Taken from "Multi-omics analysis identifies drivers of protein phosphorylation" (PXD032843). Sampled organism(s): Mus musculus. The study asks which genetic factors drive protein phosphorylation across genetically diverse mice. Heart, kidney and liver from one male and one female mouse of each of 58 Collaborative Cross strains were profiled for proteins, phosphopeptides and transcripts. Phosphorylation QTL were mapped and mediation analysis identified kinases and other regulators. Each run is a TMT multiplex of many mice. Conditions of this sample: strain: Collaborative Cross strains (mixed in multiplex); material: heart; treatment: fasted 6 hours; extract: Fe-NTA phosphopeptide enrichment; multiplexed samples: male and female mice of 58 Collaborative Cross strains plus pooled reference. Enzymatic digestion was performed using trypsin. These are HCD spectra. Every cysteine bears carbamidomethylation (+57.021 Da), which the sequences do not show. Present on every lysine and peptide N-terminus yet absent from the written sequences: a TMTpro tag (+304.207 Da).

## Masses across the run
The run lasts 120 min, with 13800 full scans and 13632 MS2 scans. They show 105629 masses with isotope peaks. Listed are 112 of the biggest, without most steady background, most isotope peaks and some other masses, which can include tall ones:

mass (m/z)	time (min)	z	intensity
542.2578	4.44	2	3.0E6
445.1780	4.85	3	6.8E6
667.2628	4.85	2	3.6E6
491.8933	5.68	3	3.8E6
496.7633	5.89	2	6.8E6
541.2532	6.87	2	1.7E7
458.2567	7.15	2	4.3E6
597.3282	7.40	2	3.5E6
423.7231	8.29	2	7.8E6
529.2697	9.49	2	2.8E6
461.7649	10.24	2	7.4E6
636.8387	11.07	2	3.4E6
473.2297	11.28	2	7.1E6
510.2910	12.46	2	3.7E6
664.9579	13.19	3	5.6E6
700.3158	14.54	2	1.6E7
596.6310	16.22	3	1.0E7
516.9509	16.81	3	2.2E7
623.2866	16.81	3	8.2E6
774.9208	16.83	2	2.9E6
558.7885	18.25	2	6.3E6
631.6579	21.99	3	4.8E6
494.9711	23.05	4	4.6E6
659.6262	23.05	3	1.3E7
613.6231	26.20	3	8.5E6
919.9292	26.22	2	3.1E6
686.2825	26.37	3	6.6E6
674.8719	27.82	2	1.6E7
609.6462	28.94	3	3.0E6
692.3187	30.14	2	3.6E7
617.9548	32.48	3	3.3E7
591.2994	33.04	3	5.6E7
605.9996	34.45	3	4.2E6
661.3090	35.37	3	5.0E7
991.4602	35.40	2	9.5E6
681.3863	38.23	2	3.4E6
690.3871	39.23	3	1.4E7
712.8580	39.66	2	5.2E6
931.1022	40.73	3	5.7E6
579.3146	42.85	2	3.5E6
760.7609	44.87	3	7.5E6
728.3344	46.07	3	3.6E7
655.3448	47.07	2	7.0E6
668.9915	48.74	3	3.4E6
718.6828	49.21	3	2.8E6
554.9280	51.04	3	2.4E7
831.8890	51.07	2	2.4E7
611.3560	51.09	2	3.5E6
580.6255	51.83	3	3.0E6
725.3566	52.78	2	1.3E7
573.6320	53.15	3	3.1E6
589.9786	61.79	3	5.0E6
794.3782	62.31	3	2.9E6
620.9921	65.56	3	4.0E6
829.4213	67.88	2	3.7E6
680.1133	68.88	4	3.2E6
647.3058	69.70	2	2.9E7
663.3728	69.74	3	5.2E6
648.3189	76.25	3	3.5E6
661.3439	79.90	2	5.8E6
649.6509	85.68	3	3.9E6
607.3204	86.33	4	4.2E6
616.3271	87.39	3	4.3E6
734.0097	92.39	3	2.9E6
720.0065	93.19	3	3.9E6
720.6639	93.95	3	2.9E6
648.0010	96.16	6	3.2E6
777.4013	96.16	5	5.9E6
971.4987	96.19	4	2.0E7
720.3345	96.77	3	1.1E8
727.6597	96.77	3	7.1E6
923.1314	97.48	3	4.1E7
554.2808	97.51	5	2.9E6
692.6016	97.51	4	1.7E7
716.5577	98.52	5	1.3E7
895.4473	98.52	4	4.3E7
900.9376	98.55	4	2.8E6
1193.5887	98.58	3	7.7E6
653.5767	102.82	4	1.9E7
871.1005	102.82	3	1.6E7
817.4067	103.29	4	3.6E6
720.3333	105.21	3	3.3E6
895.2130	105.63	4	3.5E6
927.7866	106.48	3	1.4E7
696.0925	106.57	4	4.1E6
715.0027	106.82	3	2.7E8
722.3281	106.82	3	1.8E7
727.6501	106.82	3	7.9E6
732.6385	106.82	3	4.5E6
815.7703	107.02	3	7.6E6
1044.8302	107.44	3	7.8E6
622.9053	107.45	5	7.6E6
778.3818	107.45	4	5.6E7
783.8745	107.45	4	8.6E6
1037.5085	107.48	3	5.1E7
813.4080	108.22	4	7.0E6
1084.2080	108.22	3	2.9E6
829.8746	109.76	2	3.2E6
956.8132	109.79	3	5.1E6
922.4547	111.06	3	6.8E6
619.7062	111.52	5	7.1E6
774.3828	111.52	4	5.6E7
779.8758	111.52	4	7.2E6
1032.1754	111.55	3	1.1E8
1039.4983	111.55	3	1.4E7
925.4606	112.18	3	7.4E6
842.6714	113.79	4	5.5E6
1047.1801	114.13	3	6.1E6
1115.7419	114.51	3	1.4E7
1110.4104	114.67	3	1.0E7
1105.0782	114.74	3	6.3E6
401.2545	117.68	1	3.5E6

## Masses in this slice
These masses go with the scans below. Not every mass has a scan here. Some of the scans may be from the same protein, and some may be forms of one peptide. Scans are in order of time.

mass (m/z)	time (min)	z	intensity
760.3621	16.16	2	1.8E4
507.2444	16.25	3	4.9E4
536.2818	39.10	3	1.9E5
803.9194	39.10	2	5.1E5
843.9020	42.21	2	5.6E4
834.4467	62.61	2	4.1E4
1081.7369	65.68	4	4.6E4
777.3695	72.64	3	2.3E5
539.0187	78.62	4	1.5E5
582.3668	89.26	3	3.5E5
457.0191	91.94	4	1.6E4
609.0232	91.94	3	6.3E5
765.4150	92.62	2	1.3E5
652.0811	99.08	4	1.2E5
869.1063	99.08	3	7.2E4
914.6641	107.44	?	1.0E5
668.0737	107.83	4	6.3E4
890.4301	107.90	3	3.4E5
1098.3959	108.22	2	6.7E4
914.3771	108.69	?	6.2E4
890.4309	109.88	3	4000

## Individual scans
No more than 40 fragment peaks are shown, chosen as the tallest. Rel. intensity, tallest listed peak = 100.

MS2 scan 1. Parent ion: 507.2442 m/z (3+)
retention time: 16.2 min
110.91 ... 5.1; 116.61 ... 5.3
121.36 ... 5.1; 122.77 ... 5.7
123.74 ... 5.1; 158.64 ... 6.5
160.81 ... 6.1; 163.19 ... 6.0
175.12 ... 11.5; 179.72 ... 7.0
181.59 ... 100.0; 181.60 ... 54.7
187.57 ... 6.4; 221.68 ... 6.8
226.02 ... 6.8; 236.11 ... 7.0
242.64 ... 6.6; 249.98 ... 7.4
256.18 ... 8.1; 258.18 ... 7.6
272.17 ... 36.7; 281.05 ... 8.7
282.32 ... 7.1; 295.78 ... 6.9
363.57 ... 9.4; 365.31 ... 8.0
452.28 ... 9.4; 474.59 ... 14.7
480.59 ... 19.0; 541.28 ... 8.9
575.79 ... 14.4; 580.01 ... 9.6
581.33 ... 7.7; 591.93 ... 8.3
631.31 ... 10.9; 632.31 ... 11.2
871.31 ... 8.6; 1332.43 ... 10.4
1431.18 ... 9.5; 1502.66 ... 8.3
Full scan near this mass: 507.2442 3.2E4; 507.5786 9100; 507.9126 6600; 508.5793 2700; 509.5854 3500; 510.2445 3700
Matches:
1. FETERNS[Phospho]PR (0.98)
Source protein: Isoform 5 of LIM domain-binding protein 3 (Ldb3, Q9JKS4-5)
What each peak is: y1 at 175.12; y2 at 272.17; b1 at 452.28; b2 at 581.33; b6^2+ at 541.28; b7-98^2+ at 575.79; parent-98^3+ at 474.59

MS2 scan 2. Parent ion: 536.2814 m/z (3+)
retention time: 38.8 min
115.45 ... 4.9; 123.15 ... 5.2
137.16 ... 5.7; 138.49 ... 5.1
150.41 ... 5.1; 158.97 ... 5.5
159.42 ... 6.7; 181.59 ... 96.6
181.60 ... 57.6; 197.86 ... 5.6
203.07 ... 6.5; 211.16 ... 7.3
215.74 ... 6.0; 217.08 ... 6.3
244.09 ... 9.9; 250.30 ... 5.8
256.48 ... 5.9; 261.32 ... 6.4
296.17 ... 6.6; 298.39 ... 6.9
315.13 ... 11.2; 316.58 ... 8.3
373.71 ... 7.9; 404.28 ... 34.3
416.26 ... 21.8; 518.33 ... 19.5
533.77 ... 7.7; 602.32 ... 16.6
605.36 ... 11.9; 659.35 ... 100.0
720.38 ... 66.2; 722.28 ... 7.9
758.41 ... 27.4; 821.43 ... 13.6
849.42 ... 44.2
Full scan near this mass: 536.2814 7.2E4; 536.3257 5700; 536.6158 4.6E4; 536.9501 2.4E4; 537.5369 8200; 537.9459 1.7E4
Matches:
1. VNSDEVGGEALGR (0.99)
Source protein: Hemoglobin subunit beta-1 (Hbb-b1, P02088) (or a close relative)
What each peak is: y4 at 416.26; y6 at 602.32; y7 at 659.35; y8 at 758.41; b1 at 404.28; b2 at 518.33; b3 at 605.36; b4 at 720.38; b5 at 849.42; a5 at 821.43; SD internal at 203.07; GGE internal at 244.09; GGEA internal at 315.13

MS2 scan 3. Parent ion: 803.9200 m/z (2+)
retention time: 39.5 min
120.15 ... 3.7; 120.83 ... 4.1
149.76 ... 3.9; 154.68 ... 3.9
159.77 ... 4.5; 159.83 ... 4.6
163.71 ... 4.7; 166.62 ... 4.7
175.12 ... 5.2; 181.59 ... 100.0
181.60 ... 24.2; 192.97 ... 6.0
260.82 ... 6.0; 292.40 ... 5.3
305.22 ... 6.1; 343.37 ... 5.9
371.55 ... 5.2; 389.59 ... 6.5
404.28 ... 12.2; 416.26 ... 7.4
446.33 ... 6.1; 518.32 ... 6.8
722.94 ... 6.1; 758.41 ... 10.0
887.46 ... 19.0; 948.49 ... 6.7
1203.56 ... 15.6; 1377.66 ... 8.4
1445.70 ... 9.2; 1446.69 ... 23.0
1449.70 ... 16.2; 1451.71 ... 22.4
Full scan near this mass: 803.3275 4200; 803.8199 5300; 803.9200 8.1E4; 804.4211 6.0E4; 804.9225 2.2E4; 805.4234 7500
The same neutral mass as scan 2, in a different charge state. Shared peaks include that scan's b1, y4 and y8.
Matches:
1. VNSDEVGGEALGR (0.99)
Source protein: Hemoglobin subunit beta-1 (Hbb-b1, P02088) (or a close relative)
What each peak is: y1 at 175.12; y4 at 416.26; y8 at 758.41; y9 at 887.46; y12 at 1203.56; b1 at 404.28; b6 at 948.49; tag ion at 305.22

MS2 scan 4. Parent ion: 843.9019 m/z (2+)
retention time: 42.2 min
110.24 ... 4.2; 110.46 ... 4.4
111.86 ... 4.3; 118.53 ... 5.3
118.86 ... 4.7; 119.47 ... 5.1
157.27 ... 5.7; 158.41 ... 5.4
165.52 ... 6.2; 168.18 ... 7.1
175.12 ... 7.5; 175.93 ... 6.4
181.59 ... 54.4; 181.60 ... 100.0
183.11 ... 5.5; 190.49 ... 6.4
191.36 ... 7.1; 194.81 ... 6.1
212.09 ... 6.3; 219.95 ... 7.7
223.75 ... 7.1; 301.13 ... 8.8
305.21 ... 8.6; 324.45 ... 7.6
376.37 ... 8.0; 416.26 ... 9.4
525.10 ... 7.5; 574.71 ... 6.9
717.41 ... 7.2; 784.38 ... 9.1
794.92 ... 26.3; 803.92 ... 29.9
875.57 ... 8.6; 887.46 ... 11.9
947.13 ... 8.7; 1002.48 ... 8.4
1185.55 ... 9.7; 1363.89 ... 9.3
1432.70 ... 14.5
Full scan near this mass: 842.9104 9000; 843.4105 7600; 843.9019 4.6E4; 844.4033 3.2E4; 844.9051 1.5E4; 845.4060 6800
Compared with scan 3, this peptide measures about 79.96 Da heavier. Shared peaks include that scan's y1, y4 and y9.
Matches:
1. VNS[Phospho]DEVGGEALGR (0.90)
Source protein: Hemoglobin subunit beta-1 (Hbb-b1, P02088) (or a close relative)
What each peak is: y1 at 175.12; y4 at 416.26; y9 at 887.46; y10 at 1002.48; y12-98 at 1185.55; parent-98^2+ at 794.92; tag ion at 305.21

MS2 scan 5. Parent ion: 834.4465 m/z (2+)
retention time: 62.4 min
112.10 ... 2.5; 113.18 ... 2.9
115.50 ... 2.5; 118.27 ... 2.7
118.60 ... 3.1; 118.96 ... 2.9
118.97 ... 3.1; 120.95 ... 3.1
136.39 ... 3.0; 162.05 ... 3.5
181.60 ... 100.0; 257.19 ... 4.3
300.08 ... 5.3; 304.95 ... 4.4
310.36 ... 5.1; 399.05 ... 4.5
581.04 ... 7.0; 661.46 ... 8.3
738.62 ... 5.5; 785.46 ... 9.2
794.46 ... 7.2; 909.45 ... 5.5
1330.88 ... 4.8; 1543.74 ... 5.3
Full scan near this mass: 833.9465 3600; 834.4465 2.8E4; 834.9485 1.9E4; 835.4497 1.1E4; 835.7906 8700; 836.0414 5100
Matches: unknown

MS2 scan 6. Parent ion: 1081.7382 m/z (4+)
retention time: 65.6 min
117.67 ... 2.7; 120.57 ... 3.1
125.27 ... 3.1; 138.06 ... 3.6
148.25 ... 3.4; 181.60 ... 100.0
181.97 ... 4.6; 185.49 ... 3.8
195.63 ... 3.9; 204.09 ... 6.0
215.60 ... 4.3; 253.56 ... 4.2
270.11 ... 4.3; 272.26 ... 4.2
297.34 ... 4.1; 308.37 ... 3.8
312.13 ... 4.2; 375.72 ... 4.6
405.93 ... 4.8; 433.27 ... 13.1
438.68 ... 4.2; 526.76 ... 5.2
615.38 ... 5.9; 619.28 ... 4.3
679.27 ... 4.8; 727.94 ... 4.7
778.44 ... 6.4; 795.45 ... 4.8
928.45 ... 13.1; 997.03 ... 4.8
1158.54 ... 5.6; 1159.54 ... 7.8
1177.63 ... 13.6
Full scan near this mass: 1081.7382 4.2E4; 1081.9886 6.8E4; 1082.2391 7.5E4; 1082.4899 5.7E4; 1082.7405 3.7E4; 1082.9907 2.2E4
Matches:
1. QIS[Phospho]YNCSDLDQSNVTEETPEGEEHPVADTENK (0.55)
Source protein: SERPINE1 mRNA-binding protein 1 (Serbp1, Q9CY58), if the peptide is right
What each peak is: y4 at 795.45; y8 at 1177.63; y14^2+ at 928.45; y18^2+ at 1158.54; b1 at 433.27; b3-98 at 615.38; b4-98 at 778.44; PEGEEH internal at 679.27

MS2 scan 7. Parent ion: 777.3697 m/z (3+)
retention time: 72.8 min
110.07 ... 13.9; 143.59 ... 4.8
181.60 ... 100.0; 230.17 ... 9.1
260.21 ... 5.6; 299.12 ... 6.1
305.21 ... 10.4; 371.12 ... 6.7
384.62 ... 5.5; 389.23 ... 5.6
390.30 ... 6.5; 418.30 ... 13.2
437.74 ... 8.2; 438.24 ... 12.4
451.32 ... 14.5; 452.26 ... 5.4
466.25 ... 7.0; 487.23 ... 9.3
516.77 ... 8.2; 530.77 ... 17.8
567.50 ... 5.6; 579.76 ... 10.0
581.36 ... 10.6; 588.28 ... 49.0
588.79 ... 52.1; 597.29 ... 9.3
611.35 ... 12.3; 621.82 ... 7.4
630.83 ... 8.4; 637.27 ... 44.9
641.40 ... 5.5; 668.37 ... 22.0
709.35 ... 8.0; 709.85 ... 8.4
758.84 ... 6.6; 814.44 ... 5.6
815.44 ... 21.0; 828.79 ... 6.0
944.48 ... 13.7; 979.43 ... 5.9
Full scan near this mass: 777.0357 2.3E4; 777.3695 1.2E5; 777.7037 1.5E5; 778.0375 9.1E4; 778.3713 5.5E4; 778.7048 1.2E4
Matches:
1. IYS[Phospho]HSGEDIEFGCK (0.55)
2. IYSHS[Phospho]GEDIEFGCK (0.45)
Source protein: Complement factor H (Cfh, P06909)
What each peak is (best match): y1 at 451.32; y2 at 611.35; y3 at 668.37; y4 at 815.44; y5 at 944.48; b1 at 418.30; b2 at 581.36; b7^2+ at 579.76; b8^2+ at 637.27; b5-98^2+ at 437.74; b6-98^2+ at 466.25; b7-98^2+ at 530.77; b8-98^2+ at 588.28; b10-98^2+ at 709.35; a1 at 390.30; immonium H at 110.07; tag ion at 305.21; b8-98^2+ 13C at 588.79; b10-98^2+ 13C at 709.85

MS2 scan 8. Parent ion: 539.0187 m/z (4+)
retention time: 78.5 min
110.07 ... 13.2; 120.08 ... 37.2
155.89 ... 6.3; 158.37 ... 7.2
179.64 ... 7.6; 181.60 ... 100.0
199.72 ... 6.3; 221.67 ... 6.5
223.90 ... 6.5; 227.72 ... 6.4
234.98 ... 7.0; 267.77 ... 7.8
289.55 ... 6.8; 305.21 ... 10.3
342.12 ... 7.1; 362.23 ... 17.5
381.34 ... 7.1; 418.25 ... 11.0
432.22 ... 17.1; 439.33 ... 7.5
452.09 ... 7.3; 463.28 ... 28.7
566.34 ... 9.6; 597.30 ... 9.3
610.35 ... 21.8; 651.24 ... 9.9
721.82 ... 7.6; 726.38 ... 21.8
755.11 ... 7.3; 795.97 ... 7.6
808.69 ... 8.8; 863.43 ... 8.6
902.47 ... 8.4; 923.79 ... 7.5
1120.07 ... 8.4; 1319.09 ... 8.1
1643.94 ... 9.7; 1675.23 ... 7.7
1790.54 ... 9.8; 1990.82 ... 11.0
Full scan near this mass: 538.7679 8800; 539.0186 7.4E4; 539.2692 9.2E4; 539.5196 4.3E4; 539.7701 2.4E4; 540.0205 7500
Matches:
1. GTFAS[Phospho]LSELHCDK (0.60)
2. GTFASLS[Phospho]ELHCDK (0.40)
Source protein: Hemoglobin subunit beta-1 (Hbb-b1, P02088) (or a close relative)
What each peak is (best match): y2 at 566.34; y3 at 726.38; y4 at 863.43; y4^2+ at 432.22; b1 at 362.23; b2 at 463.28; b3 at 610.35; immonium H at 110.07; immonium F at 120.08; tag ion at 305.21

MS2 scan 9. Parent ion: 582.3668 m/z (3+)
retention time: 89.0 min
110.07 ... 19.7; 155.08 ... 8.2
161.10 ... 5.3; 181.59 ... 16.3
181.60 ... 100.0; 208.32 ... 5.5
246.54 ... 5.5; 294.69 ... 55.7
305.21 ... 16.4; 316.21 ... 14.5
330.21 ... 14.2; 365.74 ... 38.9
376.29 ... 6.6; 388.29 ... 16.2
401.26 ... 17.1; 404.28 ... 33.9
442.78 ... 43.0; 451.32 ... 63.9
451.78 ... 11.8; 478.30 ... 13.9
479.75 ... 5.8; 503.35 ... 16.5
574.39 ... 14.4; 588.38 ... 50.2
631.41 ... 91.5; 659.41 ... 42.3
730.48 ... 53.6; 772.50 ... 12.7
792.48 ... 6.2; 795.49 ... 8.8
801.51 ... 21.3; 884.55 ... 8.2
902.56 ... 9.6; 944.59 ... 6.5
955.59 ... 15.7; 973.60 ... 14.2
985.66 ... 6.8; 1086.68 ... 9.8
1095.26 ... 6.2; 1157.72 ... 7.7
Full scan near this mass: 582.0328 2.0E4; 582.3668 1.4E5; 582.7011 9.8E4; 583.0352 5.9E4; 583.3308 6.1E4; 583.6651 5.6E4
Matches:
1. VVAGVATALAHK (0.99)
Source protein: Hemoglobin subunit beta-1 (Hbb-b1, P02088) (or a close relative)
What each peak is: y1 at 451.32; y2 at 588.38; y2^2+ at 294.69; y3 at 659.41; y3^2+ at 330.21; y4 at 772.50; y6 at 944.59; b1 at 404.28; b2 at 503.35; b3 at 574.39; b4 at 631.41; b5 at 730.48; b6 at 801.51; b7 at 902.56; b8 at 973.60; b9 at 1086.68; b10 at 1157.72; b7-18 at 884.55; b8-18 at 955.59; a1 at 376.29; immonium H at 110.07; tag ion at 305.21

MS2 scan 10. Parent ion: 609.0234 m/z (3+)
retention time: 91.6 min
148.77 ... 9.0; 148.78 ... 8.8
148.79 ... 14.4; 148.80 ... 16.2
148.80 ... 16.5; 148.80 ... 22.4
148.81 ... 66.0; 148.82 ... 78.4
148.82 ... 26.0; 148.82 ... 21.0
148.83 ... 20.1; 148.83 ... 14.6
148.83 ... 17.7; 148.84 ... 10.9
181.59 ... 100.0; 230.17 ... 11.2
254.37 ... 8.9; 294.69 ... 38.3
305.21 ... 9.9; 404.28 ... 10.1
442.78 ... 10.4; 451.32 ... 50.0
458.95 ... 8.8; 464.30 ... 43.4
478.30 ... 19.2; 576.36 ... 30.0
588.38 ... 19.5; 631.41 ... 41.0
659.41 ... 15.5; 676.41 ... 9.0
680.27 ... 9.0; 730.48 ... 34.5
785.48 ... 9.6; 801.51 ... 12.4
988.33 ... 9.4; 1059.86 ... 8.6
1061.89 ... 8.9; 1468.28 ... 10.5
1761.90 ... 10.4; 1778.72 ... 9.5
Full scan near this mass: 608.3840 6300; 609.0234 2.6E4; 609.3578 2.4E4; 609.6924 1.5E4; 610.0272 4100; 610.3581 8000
Relative to scan 9, the neutral mass is about 79.97 Da heavier. Shared peaks include scan 9's b1, b4, b5, b6, y1, y2, y2^2+ and y3.
Matches:
1. VVAGVAT[Phospho]ALAHK (0.99)
Source protein: Hemoglobin subunit beta-1 (Hbb-b1, P02088) (or a close relative)
What each peak is: y1 at 451.32; y2 at 588.38; y2^2+ at 294.69; y3 at 659.41; b1 at 404.28; b4 at 631.41; b5 at 730.48; b6 at 801.51; parent-98^3+ at 576.36; tag ion at 305.21

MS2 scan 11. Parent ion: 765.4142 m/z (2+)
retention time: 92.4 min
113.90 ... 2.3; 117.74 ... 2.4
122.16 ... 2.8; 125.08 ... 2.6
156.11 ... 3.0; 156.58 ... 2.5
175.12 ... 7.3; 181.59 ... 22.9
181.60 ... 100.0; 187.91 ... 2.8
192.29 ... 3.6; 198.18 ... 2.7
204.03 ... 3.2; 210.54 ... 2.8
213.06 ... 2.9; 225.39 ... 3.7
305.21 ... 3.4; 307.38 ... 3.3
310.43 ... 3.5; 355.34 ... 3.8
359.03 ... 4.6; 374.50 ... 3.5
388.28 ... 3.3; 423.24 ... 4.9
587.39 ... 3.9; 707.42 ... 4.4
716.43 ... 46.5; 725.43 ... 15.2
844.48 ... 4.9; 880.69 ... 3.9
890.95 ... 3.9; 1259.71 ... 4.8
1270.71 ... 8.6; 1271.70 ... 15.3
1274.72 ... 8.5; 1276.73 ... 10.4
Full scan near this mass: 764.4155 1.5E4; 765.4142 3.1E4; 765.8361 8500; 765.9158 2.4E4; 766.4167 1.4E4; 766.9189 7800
Matches:
1. TLS[Phospho]QELVSLR (0.50)
2. T[Phospho]LSQELVSLR (0.40)
Source protein: Microtubule-associated tumor suppressor 1 homolog (Mtus1, Q5HZI1)
What each peak is (best match): y1 at 175.12; y5 at 587.39; y6 at 716.43; y7 at 844.48; tag ion at 305.21

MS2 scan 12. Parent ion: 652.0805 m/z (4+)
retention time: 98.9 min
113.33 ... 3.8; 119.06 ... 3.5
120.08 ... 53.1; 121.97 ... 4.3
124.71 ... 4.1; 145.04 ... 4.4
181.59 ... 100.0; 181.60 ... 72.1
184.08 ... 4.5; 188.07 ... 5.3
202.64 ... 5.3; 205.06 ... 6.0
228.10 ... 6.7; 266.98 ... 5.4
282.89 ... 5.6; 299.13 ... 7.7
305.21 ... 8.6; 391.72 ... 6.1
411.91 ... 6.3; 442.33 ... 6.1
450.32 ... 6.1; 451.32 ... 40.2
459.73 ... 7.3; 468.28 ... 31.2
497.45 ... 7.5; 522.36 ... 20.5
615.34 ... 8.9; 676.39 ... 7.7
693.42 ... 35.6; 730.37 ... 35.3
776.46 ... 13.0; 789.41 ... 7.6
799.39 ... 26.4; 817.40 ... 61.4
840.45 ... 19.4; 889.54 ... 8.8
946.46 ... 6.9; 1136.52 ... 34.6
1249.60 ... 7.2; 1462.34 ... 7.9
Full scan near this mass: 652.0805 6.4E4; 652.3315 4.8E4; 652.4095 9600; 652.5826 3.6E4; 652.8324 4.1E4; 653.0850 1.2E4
Matches:
1. YFDSFGDLSSASAIM[Oxidation]GNAK (0.99)
Source protein: Hemoglobin subunit beta-1 (Hbb-b1, P02088) (or a close relative)
What each peak is: y1 at 451.32; y2 at 522.36; y4 at 693.42; y5 at 840.45; b1 at 468.28; b2 at 615.34; b3 at 730.37; b4 at 817.40; b7 at 1136.52; b8 at 1249.60; y4-17 at 676.39; y5-64 at 776.46; y6-64 at 889.54; b4-18 at 799.39; b5-18 at 946.46; a4 at 789.41; M[Oxidation]G internal at 205.06; immonium F at 120.08; tag ion at 305.21

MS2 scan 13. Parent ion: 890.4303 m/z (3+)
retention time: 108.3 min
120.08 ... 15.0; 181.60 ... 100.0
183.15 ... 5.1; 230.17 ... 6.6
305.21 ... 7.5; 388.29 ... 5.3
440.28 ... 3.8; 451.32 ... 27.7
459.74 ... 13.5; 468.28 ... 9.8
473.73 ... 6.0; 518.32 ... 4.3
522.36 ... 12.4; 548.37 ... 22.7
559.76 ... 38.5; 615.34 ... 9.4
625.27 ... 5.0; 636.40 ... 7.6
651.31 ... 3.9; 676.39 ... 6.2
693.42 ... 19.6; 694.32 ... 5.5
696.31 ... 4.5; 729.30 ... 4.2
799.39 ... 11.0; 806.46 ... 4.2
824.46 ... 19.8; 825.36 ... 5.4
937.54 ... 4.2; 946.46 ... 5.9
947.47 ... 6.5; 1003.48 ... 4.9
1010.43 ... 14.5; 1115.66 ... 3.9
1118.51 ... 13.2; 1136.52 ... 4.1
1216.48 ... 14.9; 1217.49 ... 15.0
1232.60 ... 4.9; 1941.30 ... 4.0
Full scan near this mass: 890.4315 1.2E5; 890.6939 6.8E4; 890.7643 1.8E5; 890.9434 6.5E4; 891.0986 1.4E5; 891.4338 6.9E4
Compared with scan 12, the neutral mass is about 63.98 Da heavier. The peaks in common include scan 12's b1, b2, y1, y2 and y4.
Matches:
1. YFDS[Phospho]FGDLSSASAIMGNAK (0.99)
Source protein: Hemoglobin subunit beta-1 (Hbb-b1, P02088) (or a close relative)
What each peak is: y1 at 451.32; y2 at 522.36; y3 at 636.40; y4 at 693.42; y5 at 824.46; y6 at 937.54; b1 at 468.28; b2 at 615.34; b7 at 1216.48; y4-17 at 676.39; b4-98 at 799.39; b5-98 at 946.46; b6-98 at 1003.48; b7-98 at 1118.51; a1 at 440.28; immonium F at 120.08; tag ion at 305.21; b7 13C at 1217.49

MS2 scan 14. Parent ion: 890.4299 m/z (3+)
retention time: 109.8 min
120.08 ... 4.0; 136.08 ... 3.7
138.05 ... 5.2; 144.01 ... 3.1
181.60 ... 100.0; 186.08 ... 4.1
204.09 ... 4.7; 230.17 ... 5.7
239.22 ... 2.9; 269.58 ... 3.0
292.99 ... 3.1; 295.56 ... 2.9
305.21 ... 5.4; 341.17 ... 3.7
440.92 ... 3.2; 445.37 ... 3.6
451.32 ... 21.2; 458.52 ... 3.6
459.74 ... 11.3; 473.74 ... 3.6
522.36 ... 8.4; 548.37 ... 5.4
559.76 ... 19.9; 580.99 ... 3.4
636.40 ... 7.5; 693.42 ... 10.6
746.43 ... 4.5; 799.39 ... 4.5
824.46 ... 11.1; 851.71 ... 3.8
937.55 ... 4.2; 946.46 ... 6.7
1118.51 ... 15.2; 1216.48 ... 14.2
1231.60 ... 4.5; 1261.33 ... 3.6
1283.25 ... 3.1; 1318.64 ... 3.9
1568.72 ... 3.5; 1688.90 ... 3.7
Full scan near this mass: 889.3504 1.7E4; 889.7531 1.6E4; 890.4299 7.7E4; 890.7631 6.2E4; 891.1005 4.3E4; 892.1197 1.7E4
Same precursor as scan 13, but 2 min later. The peaks in common include that scan's b7, y1, y2, y3, y4, y5 and y6.
Matches:
1. YFDS[Phospho]FGDLSSASAIMGNAK (0.99)
Source protein: Hemoglobin subunit beta-1 (Hbb-b1, P02088) (or a close relative)
What each peak is: y1 at 451.32; y2 at 522.36; y3 at 636.40; y4 at 693.42; y5 at 824.46; y6 at 937.55; b7 at 1216.48; b4-98 at 799.39; b5-98 at 946.46; b7-98 at 1118.51; b8-98 at 1231.60; immonium F at 120.08; immonium Y at 136.08; tag ion at 305.21

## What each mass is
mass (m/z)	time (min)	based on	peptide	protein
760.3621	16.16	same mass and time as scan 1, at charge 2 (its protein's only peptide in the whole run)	FETERNS[Phospho]PR	Ldb3 (rests on one peptide)
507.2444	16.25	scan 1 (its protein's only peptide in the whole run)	FETERNS[Phospho]PR	Ldb3 (rests on one peptide)
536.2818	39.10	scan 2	VNSDEVGGEALGR	Hbb-b1 (or a close relative)
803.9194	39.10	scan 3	VNSDEVGGEALGR	Hbb-b1 (or a close relative)
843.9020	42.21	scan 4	VNS[Phospho]DEVGGEALGR	Hbb-b1 (or a close relative)
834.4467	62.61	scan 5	no label	-
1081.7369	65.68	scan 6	QIS[Phospho]YNCSDLDQSNVTEETPEGEEHPVADTENK (uncertain)	Serbp1, if the peptide is right
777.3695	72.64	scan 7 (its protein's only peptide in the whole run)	IYS[Phospho]HSGEDIEFGCK (site uncertain)	Cfh (rests on one peptide)
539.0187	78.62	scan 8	GTFAS[Phospho]LSELHCDK (site uncertain)	Hbb-b1 (or a close relative)
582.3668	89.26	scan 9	VVAGVATALAHK	Hbb-b1 (or a close relative)
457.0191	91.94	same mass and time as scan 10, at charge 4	VVAGVAT[Phospho]ALAHK	Hbb-b1 (or a close relative)
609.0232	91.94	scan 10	VVAGVAT[Phospho]ALAHK	Hbb-b1 (or a close relative)
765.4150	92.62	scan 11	TLS[Phospho]QELVSLR (site uncertain)	Mtus1
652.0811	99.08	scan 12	YFDSFGDLSSASAIM[Oxidation]GNAK	Hbb-b1 (or a close relative)
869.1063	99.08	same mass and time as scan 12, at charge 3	YFDSFGDLSSASAIM[Oxidation]GNAK	Hbb-b1 (or a close relative)
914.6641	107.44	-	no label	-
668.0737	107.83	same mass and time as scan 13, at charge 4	YFDS[Phospho]FGDLSSASAIMGNAK	Hbb-b1 (or a close relative)
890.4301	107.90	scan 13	YFDS[Phospho]FGDLSSASAIMGNAK	Hbb-b1 (or a close relative)
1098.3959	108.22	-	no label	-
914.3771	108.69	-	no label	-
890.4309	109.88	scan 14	YFDS[Phospho]FGDLSSASAIMGNAK	Hbb-b1 (or a close relative)

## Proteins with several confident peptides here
- Scans 2, 3, 4, 8, 9, 10, 12, 13 and 14: 4 peptides of Hemoglobin subunit beta-1 (Hbb-b1, P02088). These scans cover residues 19-31, 42-60, 84-96 and 134-145 of its 147 residues. 2 of the peptides could also come from a close relative.